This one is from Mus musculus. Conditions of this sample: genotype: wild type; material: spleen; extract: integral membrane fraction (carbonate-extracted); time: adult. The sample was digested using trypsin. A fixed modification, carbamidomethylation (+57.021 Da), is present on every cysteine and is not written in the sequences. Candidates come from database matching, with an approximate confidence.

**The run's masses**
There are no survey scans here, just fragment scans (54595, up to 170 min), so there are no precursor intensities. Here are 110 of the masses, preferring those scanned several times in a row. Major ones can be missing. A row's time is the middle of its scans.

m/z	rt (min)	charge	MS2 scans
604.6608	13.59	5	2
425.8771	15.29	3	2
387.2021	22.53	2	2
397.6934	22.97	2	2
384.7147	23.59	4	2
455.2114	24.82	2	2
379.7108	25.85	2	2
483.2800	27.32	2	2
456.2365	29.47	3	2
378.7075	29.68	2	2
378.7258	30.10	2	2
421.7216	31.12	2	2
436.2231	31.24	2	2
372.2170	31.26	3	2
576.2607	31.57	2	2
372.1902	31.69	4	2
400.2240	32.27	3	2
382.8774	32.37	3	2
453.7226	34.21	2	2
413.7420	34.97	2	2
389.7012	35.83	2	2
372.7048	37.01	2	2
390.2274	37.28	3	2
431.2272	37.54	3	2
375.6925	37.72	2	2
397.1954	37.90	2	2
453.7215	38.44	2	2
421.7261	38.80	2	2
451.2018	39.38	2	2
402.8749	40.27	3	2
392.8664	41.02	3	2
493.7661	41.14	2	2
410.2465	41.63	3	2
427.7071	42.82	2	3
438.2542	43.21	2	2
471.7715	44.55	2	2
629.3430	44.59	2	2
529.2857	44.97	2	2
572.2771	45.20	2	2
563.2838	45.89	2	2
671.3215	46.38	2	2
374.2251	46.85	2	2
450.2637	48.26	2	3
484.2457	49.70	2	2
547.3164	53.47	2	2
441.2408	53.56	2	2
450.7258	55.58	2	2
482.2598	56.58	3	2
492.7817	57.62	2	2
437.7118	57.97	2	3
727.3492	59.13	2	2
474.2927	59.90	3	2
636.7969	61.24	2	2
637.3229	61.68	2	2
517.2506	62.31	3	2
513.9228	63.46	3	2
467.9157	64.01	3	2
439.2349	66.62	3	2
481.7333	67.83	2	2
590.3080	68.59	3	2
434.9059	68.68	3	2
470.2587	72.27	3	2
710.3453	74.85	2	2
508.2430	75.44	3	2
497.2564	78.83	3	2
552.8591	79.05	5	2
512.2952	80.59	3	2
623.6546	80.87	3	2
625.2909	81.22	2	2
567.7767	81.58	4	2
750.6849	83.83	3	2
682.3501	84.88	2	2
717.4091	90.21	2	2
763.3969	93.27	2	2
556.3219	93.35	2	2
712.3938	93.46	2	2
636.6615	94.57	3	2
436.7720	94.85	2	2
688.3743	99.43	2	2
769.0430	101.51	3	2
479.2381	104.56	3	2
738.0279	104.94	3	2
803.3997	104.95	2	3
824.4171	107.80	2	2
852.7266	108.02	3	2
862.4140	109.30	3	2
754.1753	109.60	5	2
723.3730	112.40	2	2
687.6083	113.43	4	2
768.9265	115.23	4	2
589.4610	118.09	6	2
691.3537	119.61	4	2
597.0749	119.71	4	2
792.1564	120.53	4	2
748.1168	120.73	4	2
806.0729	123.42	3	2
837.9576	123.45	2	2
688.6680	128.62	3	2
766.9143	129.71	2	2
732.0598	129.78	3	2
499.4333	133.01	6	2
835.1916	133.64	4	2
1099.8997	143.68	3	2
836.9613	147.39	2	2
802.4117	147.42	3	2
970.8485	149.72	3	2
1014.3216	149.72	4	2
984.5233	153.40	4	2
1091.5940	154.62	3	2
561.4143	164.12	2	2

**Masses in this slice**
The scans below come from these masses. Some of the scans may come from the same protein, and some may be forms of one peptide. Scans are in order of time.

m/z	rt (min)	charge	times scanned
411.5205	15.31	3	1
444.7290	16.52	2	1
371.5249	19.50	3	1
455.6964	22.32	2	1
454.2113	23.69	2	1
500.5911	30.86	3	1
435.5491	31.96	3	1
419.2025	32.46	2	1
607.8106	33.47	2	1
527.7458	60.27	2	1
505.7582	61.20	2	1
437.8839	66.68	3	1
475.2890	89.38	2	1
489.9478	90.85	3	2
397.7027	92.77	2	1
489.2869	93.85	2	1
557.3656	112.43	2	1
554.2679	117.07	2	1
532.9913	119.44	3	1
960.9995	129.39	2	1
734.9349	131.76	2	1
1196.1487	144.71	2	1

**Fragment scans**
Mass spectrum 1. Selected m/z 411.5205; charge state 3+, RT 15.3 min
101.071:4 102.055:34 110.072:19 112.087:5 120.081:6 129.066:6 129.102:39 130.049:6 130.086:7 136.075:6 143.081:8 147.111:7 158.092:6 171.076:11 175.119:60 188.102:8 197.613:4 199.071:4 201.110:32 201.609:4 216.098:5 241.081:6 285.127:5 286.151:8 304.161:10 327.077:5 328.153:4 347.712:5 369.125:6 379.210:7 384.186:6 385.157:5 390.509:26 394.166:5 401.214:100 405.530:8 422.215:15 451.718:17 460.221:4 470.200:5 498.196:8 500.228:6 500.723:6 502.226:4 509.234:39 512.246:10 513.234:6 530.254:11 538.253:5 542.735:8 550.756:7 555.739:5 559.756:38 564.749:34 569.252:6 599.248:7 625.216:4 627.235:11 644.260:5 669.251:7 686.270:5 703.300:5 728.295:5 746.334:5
Peptide call: NTDRSEEPER
Match confidence: very high, 99%
Fragment annotation:
imm(E)	102.06
imm(R-NH3)	112.09
y1-NH3	158.09
y1	175.12
a2	188.10
b2-NH3	199.07
y3++	201.11
b2	216.10
y2-H2O	286.15
y2	304.16
y3-NH3	384.19
y3	401.21
y7++	451.72
b4-NH3	470.20
y8-H2O++	500.23
y8-NH3++	500.72
int RSEE	502.23
y8++	509.23
y4-H2O	512.25
y4-NH3	513.23
y4	530.25
y9-H2O++	550.76
y9++	559.76
b6-NH3	686.27
b6	703.30
y6	746.33

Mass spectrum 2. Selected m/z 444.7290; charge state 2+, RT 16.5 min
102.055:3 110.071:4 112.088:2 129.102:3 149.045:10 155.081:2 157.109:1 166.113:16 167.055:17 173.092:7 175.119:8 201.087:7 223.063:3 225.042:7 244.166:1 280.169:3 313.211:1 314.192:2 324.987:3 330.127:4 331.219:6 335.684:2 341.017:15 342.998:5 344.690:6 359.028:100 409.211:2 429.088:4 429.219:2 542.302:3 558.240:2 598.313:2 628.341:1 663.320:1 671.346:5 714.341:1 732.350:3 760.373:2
Peptide call: AEELDRR
Match confidence: very high, 99%
Fragment annotation:
imm(E)	102.06
imm(R-NH3)	112.09
y1-H2O	157.11
a2	173.09
y1	175.12
b2	201.09
y4++	280.17
y2-H2O	313.21
y2-NH3	314.19
b3	330.13
y2	331.22
y5-H2O++	335.68
y5++	344.69
y6++	409.21
y3-NH3	429.22
y4-NH3	542.30
b5	558.24
y5-NH3	671.35
b6	714.34

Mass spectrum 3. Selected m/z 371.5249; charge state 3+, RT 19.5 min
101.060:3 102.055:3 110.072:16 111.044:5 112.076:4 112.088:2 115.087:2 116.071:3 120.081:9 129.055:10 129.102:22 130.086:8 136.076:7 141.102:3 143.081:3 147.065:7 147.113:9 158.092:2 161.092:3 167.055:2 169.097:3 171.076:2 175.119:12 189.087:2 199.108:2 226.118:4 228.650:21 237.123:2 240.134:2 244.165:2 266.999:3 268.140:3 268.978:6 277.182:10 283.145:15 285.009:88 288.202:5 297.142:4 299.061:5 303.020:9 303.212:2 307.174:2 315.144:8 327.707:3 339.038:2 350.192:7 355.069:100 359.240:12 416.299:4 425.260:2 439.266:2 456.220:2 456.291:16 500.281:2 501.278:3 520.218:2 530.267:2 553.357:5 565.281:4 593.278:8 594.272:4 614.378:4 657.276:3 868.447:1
Peptide call: SM(ox)REHPALR
Match confidence: moderate, 75%
Fragment annotation:
imm(E)	102.06
imm(H)	110.07
imm(R-NH3)	112.09
y1-NH3	158.09
b2-CH4SO	171.08
y1	175.12
y4++	228.65
y2	288.20
precursor-CH4SO+++	350.19
y3	359.24
y4-NH3	439.27
b4-CH4SO	456.22
y4	456.29
b4	520.22
b5-CH4SO	593.28
b5	657.28

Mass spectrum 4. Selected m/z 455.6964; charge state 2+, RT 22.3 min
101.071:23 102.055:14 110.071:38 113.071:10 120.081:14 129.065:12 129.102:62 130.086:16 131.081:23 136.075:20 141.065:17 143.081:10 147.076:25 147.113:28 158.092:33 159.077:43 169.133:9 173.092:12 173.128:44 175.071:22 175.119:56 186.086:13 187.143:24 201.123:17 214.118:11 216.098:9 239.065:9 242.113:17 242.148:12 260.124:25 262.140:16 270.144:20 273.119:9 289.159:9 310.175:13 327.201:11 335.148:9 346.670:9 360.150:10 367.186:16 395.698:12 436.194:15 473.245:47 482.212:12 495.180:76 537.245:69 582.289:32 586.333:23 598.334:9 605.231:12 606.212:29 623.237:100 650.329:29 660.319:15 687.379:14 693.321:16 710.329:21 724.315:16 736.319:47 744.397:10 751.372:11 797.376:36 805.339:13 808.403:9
Peptide call: SSLQCCR
Match confidence: very high, 99%
Fragment annotation:
imm(Q)	101.07
a2	147.08
y1-NH3	158.09
b2	175.07
y1	175.12
b3-H2O	270.14
y2	335.15
y5-NH3++	360.15
y3	495.18
y4-H2O	605.23
y4-NH3	606.21
y4	623.24
y5	736.32
y6-H2O	805.34
Likely also present: TGTLTM(ox)NR, 2+, precursor 455.23. Ions: b2 159.08, b3 260.12, y2 289.16, y3 436.19, y4 537.25, y5 650.33, y6 751.37

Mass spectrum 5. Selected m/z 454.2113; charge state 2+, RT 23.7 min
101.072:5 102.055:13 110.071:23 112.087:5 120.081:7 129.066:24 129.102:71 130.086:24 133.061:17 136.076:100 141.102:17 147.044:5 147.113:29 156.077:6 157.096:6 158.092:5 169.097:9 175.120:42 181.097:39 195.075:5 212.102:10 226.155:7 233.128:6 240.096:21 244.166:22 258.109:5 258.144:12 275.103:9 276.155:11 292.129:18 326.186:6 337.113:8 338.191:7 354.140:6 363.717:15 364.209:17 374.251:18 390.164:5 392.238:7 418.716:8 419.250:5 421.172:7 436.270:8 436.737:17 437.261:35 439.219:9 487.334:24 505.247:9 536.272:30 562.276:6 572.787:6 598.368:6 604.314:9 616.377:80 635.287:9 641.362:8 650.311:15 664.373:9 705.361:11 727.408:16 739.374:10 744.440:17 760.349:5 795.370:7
Peptide call: EQNPYEK
Match confidence: very high, 99%
Fragment annotation:
imm(Q)	101.07
a1	102.06
y1-H2O	129.10
y1-NH3	130.09
imm(Y)	136.08
y1	147.11
b2-H2O	240.10
b2	258.11
y2-H2O	258.14
y2	276.16
b3-H2O	354.14
int PYE	390.16
y3	439.22
y4	536.27
y5	650.31

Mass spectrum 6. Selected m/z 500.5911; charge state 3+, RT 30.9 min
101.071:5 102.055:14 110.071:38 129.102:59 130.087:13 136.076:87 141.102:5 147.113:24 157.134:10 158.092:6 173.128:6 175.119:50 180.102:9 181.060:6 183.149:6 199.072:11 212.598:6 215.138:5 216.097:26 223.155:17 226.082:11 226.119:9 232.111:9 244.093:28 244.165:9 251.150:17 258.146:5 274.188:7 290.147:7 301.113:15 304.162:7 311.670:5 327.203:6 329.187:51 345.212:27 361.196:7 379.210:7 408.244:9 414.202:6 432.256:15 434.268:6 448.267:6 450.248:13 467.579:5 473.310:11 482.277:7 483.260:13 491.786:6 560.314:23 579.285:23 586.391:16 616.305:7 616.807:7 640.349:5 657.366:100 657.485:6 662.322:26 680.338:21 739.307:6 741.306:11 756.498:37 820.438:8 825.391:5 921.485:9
Peptide call: HLQAETYPQKER
Match confidence: very high, 99%
Fragment annotation:
imm(Q)	101.07
imm(E)	102.06
imm(H)	110.07
imm(Y)	136.08
y1-NH3	158.09
y1	175.12
a2	223.16
int PQ	226.12
b2	251.15
int KE	258.15
b5++	290.15
y2	304.16
y5++	329.19
b3-H2O	361.20
b3	379.21
y3	432.26
b4	450.25
y4	560.31
b5	579.29
y10-H2O++	616.31
y10-NH3++	616.81
y5-NH3	640.35
y5	657.37
b6-H2O	662.32
b6	680.34
y6	820.44
b7-H2O	825.39
y7	921.49
Likely also present: NEGIIKPTK, 2+, precursor 500.29. Ions: y1 147.11, b2 244.09, b3 301.11, y3 345.21, y4 473.31, y5 586.39, y7 756.50

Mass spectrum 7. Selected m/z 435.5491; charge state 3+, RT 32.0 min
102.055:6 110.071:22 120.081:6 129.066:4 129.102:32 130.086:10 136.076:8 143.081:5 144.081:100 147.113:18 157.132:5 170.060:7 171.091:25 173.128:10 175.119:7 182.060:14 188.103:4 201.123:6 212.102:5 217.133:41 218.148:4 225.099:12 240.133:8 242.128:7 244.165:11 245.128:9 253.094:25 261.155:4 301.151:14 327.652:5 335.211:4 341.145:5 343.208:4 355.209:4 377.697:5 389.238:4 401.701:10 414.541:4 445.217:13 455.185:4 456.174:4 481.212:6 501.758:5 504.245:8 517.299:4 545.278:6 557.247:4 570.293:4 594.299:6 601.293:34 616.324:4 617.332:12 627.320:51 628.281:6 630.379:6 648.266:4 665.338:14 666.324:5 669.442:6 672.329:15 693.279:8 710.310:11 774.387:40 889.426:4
Peptide call: NTSLSHAQQYR
Match confidence: high, 90%
Fragment annotation:
imm(H)	110.07
imm(Y)	136.08
y1	175.12
a2	188.10
y6++	401.70
y7++	445.22
y8++	501.76
y9++	545.28
b10-NH3++	557.25
y4	594.30
y5	665.34
y7	889.43

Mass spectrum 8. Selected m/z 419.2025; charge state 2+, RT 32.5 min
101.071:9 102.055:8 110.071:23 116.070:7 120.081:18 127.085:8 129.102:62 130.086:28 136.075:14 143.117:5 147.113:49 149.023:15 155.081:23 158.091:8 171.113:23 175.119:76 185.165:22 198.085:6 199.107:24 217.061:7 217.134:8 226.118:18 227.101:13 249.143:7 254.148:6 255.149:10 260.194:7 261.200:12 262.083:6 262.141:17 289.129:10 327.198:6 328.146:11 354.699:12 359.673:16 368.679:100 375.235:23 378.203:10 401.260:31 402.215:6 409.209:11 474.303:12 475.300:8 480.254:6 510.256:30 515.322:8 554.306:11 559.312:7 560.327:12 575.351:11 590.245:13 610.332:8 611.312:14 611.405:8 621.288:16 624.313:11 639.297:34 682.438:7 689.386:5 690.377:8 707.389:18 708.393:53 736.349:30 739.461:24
Peptide call: TPETFDK
Match confidence: very high, 99%
Fragment annotation:
imm(E)	102.06
imm(F)	120.08
y1-H2O	129.10
y1-NH3	130.09
y1	147.11
a2	171.11
b2	199.11
y2	262.14
b3	328.15
y6-H2O++	359.67
y6++	368.68
y3	409.21
y4	510.26
int PETFD	590.25
y5-H2O	621.29
y5	639.30
y6	736.35

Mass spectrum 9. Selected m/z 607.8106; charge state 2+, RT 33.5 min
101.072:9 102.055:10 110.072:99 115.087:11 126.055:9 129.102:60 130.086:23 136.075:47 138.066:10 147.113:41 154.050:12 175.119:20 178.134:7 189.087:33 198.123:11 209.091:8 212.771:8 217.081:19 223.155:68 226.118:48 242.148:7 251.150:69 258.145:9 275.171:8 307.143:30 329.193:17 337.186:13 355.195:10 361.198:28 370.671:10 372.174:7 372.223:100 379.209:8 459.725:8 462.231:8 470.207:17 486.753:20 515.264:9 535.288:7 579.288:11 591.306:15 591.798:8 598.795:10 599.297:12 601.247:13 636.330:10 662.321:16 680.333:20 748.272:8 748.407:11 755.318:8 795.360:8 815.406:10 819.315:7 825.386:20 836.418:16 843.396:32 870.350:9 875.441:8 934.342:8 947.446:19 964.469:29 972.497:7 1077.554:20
Against scan 6, this peptide measures about 285.14 Da lighter. Recurring here: scan 6's b2, b3, b5 and b6. Shifted by that mass: that scan's y3 to 147.11 (y1 here), y4 to 275.17 (y2 here), y5 to 372.22 (y3 here), y6 to 535.29 (y4 here), y7 to 636.33 (y5 here).
Peptide call: HLQAETYPQK
Match confidence: very high, 99%
Fragment annotation:
imm(Q)	101.07
imm(E)	102.06
imm(H)	110.07
y1-H2O	129.10
y1-NH3	130.09
imm(Y)	136.08
y1	147.11
int PQ-CO	198.12
a2	223.16
int PQ	226.12
int LQ	242.15
b2	251.15
y2-NH3	258.15
y2	275.17
y3-NH3	355.20
b3-H2O	361.20
y3	372.22
b3	379.21
y4	535.29
b5	579.29
precursor-H2O++	598.80
precursor-NH3++	599.30
y5	636.33
b6-H2O	662.32
b6	680.33
a7	815.41
b7-H2O	825.39
y7	836.42
b7	843.40
y8-NH3	947.45
y8	964.47
y9	1077.55
Likely also present: SENKNEGQDAM(ox)MYCK, 3+, precursor 607.58. Ions: b2 217.08, y2 307.14, y3 470.21, y4 601.25, y6 819.32, y7 934.34

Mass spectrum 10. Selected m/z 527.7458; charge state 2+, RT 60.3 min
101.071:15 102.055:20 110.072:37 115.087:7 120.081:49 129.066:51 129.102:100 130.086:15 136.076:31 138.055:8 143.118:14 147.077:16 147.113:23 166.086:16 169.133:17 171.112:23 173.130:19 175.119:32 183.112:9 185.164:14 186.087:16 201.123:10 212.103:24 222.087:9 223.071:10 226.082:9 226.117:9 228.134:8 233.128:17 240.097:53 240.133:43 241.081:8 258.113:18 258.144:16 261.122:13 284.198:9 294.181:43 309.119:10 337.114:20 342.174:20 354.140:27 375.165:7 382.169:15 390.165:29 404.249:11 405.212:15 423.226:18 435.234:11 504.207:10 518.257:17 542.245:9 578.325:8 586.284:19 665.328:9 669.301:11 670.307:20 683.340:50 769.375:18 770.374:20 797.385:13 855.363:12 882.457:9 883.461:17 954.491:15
Relative to scan 5, this peptide measures about 147.07 Da heavier. Shared peaks include that scan's b2. Shifted by that mass: that scan's y1 to 294.18 (y2 here), y2 to 423.23 (y3 here), y3 to 586.28 (y4 here), y4 to 683.34 (y5 here), y5 to 797.39 (y6 here).
Peptide call: EQNPYEKF
Match confidence: very high, 99%
Fragment annotation:
imm(Q)	101.07
a1	102.06
imm(F)	120.08
imm(Y)	136.08
y1	166.09
b2-H2O	240.10
b2-NH3	241.08
b2	258.11
y2	294.18
y5++	342.17
b3-H2O	354.14
int NPY	375.17
int PYE	390.17
y3-H2O	405.21
y3	423.23
int NPYE	504.21
y4	586.28
y5-H2O	665.33
y5	683.34
y6	797.39

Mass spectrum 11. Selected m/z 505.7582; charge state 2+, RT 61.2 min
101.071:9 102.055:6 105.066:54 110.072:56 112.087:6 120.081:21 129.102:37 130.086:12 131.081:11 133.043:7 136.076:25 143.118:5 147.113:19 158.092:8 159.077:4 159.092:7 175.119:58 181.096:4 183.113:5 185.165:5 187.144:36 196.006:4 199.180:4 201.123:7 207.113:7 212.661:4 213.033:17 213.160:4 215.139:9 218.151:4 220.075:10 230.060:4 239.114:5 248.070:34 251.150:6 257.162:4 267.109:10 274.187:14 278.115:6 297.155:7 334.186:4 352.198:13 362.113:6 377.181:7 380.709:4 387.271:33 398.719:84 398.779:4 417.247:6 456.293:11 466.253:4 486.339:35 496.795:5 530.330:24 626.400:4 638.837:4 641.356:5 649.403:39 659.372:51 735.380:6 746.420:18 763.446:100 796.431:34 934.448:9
Peptide call: SCNYVLVR
Match confidence: very high, 99%
Fragment annotation:
imm(R-NH3)	112.09
imm(C(cam))	133.04
imm(Y)	136.08
y1-NH3	158.09
y1	175.12
a2	220.08
b2-H2O	230.06
b2	248.07
y2-NH3	257.16
y2	274.19
b3	362.11
int NYV	377.18
y3	387.27
y4	486.34
y5	649.40
y6-NH3	746.42
y6	763.45
Likely also present: TLHELLER, 2+, precursor 505.79. Ions: b2 215.14, b3 352.20, y3 417.25, y4 530.33, y5 659.37, y6 796.43

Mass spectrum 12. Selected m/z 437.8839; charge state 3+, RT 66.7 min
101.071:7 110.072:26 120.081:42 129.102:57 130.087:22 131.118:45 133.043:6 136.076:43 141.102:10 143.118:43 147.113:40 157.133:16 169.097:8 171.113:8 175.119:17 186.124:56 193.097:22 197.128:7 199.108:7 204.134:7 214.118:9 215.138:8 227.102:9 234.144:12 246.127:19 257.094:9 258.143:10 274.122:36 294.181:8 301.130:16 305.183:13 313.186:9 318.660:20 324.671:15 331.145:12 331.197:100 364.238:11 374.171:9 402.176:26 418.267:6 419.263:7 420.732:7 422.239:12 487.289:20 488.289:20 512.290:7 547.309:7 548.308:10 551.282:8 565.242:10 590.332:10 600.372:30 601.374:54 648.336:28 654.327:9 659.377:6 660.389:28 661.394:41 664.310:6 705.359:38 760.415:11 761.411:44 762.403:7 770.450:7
Peptide call: TYHYVPEFQK
Match confidence: very high, 99%
Fragment annotation:
imm(Q)	101.07
imm(H)	110.07
imm(F)	120.08
y1-H2O	129.10
y1-NH3	130.09
imm(Y)	136.08
y1	147.11
y2-NH3	258.14
b4-H2O++	274.12
y5++	324.67
int PEF	374.17
b3	402.18
y3	422.24
y4	551.28
b4	565.24
y5	648.34
b5	664.31

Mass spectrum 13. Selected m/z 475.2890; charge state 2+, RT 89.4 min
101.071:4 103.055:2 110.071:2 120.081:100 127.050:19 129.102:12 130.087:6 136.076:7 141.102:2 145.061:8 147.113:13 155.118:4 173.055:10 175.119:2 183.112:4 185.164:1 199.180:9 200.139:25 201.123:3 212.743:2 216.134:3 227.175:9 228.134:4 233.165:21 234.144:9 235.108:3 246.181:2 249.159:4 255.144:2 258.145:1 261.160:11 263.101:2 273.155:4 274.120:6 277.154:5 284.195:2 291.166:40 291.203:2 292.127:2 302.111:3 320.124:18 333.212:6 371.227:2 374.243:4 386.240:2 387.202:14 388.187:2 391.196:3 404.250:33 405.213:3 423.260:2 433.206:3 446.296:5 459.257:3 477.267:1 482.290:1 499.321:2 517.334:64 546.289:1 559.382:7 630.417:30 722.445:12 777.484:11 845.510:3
Peptide call: NLYIISVK
Match confidence: high, 90%
Fragment annotation:
y1-H2O	129.10
y1-NH3	130.09
imm(Y)	136.08
y1	147.11
a2	200.14
b2	228.13
y2	246.18
y3	333.21
b3	391.20
y4	446.30
y5	559.38
y6	722.45

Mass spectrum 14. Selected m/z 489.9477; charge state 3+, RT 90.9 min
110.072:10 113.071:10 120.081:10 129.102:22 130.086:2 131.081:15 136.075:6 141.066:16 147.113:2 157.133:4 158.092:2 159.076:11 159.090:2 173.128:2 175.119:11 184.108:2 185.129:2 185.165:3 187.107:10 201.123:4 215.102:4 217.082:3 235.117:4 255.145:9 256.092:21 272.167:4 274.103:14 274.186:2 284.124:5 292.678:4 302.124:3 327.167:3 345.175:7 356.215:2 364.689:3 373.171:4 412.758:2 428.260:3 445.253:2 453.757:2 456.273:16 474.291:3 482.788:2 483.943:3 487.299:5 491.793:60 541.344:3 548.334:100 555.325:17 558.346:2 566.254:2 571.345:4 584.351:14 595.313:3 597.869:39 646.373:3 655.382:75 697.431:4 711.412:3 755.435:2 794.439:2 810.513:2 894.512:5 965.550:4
Peptide call: GTDVLASLRPSVPR
Match confidence: very high, 99%
Fragment annotation:
a2	131.08
b2-H2O	141.07
int LA-CO	157.13
y1-NH3	158.09
b2	159.08
int SL-CO	173.13
y1	175.12
int LA	185.13
int SV	187.11
int SL	201.12
int DV	215.10
int TD	217.08
y2-NH3	255.15
b3-H2O	256.09
b3	274.10
a4	345.18
y6++	356.22
b4	373.17
y7++	412.76
int ASLR	428.26
y8++	456.27
y9-H2O++	482.79
precursor-H2O+++	483.94
y9++	491.79
y10++	548.33
y5	555.33
y11++	597.87
y12-H2O++	646.37
y12++	655.38
y8-NH3	894.51
y9-NH3	965.55
Likely also present: VKLEGHELPADLPPHLIPPSKR, 5+, precursor 489.48. Ions: y4 487.30, y5 584.35, y6 697.43, y7 810.51

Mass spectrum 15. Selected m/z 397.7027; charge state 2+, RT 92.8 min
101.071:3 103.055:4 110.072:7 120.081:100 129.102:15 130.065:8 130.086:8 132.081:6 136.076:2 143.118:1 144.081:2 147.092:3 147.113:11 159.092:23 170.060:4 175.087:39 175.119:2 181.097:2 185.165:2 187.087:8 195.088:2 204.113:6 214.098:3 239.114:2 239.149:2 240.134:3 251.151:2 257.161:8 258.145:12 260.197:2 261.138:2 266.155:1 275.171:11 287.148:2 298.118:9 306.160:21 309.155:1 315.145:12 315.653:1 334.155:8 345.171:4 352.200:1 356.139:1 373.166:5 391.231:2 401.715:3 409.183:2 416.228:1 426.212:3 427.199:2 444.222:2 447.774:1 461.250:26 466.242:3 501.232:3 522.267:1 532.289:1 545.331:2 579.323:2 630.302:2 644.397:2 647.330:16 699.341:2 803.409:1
Peptide call: no peptide assigned

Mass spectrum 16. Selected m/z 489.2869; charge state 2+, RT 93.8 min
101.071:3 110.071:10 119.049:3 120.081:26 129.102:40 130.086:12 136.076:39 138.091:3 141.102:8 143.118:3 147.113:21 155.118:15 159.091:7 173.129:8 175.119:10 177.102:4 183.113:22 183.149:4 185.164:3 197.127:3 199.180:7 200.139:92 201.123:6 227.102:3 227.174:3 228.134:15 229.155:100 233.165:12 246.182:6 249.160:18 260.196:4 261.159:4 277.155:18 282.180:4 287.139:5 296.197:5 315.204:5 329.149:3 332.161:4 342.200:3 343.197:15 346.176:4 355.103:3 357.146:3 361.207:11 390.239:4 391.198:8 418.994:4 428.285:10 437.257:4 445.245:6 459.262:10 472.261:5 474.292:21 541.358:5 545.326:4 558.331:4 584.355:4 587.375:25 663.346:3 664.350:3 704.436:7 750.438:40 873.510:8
Compared with scan 13, this peptide measures about 28.00 Da heavier. Shared peaks include that scan's b2, b3, y1 and y2. Moved by the same mass: that scan's y3 to 361.21, y4 to 474.29, y5 to 587.38, y6 to 750.44.
Peptide call: NLYIIS(fo)VK
Match confidence: high, 90%
Fragment annotation:
y1-H2O	129.10
y1-NH3	130.09
imm(Y)	136.08
y1	147.11
int II-CO	199.18
a2	200.14
int II	227.17
b2	228.13
y2-NH3	229.16
y2	246.18
int LY-CO	249.16
int LY	277.16
int IIS(fo)	342.20
y3-H2O	343.20
y3	361.21
int LYI	390.24
b3	391.20
y4	474.29
y5	587.38
y6	750.44

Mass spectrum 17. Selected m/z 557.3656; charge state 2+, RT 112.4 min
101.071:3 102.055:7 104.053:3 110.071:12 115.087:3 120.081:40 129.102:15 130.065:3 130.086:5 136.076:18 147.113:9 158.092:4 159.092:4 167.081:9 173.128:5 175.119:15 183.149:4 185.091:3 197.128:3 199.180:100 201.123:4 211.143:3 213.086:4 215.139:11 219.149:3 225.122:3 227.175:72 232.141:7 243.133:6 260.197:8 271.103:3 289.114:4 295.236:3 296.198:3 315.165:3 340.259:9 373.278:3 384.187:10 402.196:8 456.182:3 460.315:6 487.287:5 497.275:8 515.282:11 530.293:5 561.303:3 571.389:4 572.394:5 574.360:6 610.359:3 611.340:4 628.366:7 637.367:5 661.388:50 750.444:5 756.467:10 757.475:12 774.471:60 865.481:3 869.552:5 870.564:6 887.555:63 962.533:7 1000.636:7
Peptide call: LLIISNSLLK
Match confidence: very high, 99%
Fragment annotation:
y1-H2O	129.10
y1-NH3	130.09
y1	147.11
int IS-CO	173.13
a2	199.18
int IS	201.12
b2	227.18
y2	260.20
int SNS-H2O	271.10
int SNS	289.11
int ISN	315.17
b3	340.26
y3	373.28
int ISNS	402.20
y4	460.32
y5	574.36
y6	661.39
y7-H2O	756.47
y7	774.47
y8-H2O	869.55
y8	887.56
y9	1000.64

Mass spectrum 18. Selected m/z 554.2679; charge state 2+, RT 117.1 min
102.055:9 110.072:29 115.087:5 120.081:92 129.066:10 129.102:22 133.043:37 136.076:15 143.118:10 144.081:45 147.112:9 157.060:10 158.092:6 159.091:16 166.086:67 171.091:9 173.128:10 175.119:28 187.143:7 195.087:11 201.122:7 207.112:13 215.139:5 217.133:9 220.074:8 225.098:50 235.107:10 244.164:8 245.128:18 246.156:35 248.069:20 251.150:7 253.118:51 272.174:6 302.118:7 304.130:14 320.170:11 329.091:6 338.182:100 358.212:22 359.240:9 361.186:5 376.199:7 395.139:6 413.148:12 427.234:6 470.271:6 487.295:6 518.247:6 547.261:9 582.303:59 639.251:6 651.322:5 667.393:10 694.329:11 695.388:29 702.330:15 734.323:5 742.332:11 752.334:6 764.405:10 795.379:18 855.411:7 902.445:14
Peptide call: SHLPFICSF
Match confidence: very high, 99%
Fragment annotation:
imm(H)	110.07
imm(F)	120.08
imm(C(cam))	133.04
y1	166.09
int PF-CO	217.13
int CS-CO	220.07
b2	225.10
y2-H2O	235.11
int PF	245.13
int CS	248.07
int HL	251.15
y2	253.12
b3-H2O	320.17
b3	338.18
int LPF	358.21
y3-H2O	395.14
y3	413.15
int PFIC	518.25
b5	582.30
a6	667.39
b6	695.39
b7	855.41

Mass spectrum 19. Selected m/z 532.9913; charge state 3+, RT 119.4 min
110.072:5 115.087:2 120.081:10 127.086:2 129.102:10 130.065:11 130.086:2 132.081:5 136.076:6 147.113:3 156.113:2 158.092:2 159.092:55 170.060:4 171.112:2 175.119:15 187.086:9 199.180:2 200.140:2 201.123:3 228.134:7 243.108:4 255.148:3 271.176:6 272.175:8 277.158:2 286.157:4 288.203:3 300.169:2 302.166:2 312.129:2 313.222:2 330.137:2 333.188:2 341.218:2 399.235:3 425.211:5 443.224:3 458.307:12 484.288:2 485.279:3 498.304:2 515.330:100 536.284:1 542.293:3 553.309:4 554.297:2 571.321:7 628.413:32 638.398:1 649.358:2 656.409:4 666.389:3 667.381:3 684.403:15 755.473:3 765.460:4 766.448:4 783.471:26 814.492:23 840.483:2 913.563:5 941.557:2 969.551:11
Peptide call: KINQSIVWIGGILR
Match confidence: very high, 99%
Fragment annotation:
y1-NH3	158.09
imm(W)	159.09
int IG	171.11
y1	175.12
int IN-CO	200.14
int SI	201.12
int IN	228.13
int NQ	243.11
y2-NH3	271.18
int WI-CO	272.18
b5-H2O++	277.16
int VW	286.16
y2	288.20
int WI	300.17
int IGGI	341.22
y7-NH3++	399.24
int INQS	443.22
y4	458.31
b4	484.29
b8++	485.28
y5-NH3	498.30
y5	515.33
b5-H2O	553.31
b5-NH3	554.30
b5	571.32
y6	628.41
a6	656.41
b6-H2O	666.39
b6-NH3	667.38
b6	684.40
a7	755.47
b7-H2O	765.46
b7-NH3	766.45
b7	783.47
y7	814.49
y8	913.56
a8	941.56
b8	969.55

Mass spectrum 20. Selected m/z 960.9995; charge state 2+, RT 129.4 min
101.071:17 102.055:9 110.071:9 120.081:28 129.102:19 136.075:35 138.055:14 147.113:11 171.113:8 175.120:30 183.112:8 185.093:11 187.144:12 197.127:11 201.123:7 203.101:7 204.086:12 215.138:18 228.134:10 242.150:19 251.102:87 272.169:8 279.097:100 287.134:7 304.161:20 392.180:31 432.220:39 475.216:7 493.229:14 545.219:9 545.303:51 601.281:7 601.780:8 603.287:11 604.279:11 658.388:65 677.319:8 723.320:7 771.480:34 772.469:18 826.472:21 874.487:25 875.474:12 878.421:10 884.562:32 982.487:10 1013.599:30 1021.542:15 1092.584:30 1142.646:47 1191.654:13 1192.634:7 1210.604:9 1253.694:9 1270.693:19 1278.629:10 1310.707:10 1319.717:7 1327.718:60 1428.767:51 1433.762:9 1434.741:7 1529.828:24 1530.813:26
Peptide call: DYLTTGQEELILLQER
Match confidence: very high, 99%
Fragment annotation:
imm(Q)	101.07
imm(E)	102.06
imm(Y)	136.08
y1	175.12
int TT-H2O	185.09
int LT-CO	187.14
int LT-H2O	197.13
int TT	203.10
int LT	215.14
int LQ	242.15
a2	251.10
b2	279.10
y2-NH3	287.13
y2	304.16
b3	392.18
y3	432.22
b4-H2O	475.22
b4	493.23
y4	545.30
y5	658.39
y6	771.48
y7	884.56
y8	1013.60
y9	1142.65
y10	1270.69
y11-NH3	1310.71
y11	1327.72
y12	1428.77
y13	1529.83

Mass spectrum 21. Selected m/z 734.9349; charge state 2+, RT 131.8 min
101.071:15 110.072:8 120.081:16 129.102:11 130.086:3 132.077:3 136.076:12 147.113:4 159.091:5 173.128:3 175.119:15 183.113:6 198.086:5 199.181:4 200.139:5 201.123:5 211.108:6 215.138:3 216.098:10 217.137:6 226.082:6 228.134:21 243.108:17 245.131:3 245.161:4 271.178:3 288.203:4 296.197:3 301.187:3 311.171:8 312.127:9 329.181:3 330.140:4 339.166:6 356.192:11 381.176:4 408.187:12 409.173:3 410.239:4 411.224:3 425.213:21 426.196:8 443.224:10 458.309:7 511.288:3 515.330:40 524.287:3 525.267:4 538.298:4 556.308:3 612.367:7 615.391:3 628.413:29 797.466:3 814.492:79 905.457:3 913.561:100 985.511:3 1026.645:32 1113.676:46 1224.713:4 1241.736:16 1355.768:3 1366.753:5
Relative to scan 19, the neutral mass is about 128.10 Da lighter. Shared peaks include that scan's y1, y2, y4, y5, y6, y7 and y8. Shifted by that mass: that scan's b4 to 356.19 (b3 here), b5 to 443.22 (b4 here), b6 to 556.31 (b5 here).
Peptide call: INQSIVWIGGILR
Match confidence: very high, 99%
Fragment annotation:
imm(Q)	101.07
imm(W)	159.09
int SI-CO	173.13
y1	175.12
int SI-H2O	183.11
int QS-H2O	198.09
a2	200.14
int SI	201.12
b2-NH3	211.11
int QS	216.10
b2	228.13
int NQ	243.11
y2-NH3	271.18
y2	288.20
int QSI-H2O	311.17
int QSI	329.18
int NQS	330.14
b3-NH3	339.17
b3	356.19
b4-H2O	425.21
b4-NH3	426.20
b4	443.22
y4	458.31
y5	515.33
b5-H2O	538.30
b5	556.31
y11-H2O++	612.37
y6	628.41
y7-NH3	797.47
y7	814.49
y8	913.56
y9	1026.65
y10	1113.68
y11-NH3	1224.71
y11	1241.74
y12	1355.77

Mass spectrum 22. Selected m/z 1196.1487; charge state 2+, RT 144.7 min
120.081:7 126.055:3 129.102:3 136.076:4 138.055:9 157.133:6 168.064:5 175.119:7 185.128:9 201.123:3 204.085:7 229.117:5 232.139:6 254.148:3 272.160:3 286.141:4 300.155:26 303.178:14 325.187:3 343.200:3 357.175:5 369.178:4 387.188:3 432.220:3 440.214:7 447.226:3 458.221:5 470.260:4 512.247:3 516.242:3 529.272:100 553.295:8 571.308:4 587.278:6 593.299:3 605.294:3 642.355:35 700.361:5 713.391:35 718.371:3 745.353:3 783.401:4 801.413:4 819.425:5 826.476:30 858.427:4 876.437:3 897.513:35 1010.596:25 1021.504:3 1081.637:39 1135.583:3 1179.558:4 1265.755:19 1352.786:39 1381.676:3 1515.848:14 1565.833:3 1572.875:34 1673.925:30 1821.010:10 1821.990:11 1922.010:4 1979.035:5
Peptide call: ALDLGTFTGYSALALALALPEAGR
Match confidence: very high, 99%
Fragment annotation:
imm(F)	120.08
imm(Y)	136.08
a2	157.13
y1	175.12
b2	185.13
int LD-CO	201.12
int LD	229.12
y2	232.14
a3	272.16
int DLG	286.14
b3	300.16
y3	303.18
int DLGT	387.19
y4	432.22
b5	470.26
y5-NH3	512.25
y5	529.27
b6-H2O	553.30
b6	571.31
y6	642.36
b7-H2O	700.36
y7	713.39
b7	718.37
b8-H2O	801.41
b8	819.43
y8	826.48
b9-H2O	858.43
b9	876.44
y9	897.51
y10	1010.60
b10-H2O	1021.50
y11	1081.64
b12-H2O	1179.56
y13	1265.76
y14	1352.79
y15	1515.85
b16	1565.83
y16	1572.88
y17	1673.93
y20	1979.04

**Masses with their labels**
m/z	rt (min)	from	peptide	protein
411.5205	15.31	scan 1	NTDRSEEPER	Bank1
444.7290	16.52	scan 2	AEELDRR	Scamp3
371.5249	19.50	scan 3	SM(ox)REHPALR (uncertain)	Comtd1, if the peptide is right
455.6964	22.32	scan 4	SSLQCCR	Cln3
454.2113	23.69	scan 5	EQNPYEK	Pttg1ip
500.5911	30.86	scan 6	HLQAETYPQKER	Bank1
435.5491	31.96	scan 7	NTSLSHAQQYR	Cln3
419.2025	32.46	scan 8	TPETFDK	Prg3
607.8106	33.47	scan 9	HLQAETYPQK	Bank1
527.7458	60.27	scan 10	EQNPYEKF	Pttg1ip
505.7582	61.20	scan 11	SCNYVLVR	Prg3
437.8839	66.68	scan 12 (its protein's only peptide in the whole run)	TYHYVPEFQK	Yipf1 (rests on one peptide)
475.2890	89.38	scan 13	NLYIISVK	Rpl23
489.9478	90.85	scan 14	GTDVLASLRPSVPR	Bank1
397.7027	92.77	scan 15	unassigned	-
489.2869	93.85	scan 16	NLYIIS(fo)VK	Rpl23
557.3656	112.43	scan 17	LLIISNSLLK	Bank1
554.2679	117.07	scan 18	SHLPFICSF	Prg3
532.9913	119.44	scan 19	KINQSIVWIGGILR	Prg3
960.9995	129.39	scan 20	DYLTTGQEELILLQER	Bank1
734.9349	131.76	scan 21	INQSIVWIGGILR	Prg3
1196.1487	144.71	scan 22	ALDLGTFTGYSALALALALPEAGR	Comtd1

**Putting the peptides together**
- Scans 1, 6, 9, 14, 17 and 20: 6 peptides of B-cell scaffold protein with ankyrin repeats (Bank1, Q80VH0). These scans cover residues 82-91, 183-196, 325-336, 445-454 and 670-685 of its 783 residues.
- Scans 4 and 7: 2 peptides of Battenin (Cln3, Q61124). These scans cover residues 310-320 and 335-341 of its 438 residues.
- Scans 5 and 10: 2 peptides of Pituitary tumor-transforming gene 1 protein-interacting protein (Pttg1ip, Q8R143). These scans cover residues 167-174 of its 174 residues.
- Scans 8, 11, 18, 19 and 21: 5 peptides of Proteoglycan 3 (Prg3, Q9JL95). These scans cover residues 107-121, 152-165 and 214-222 of its 222 residues.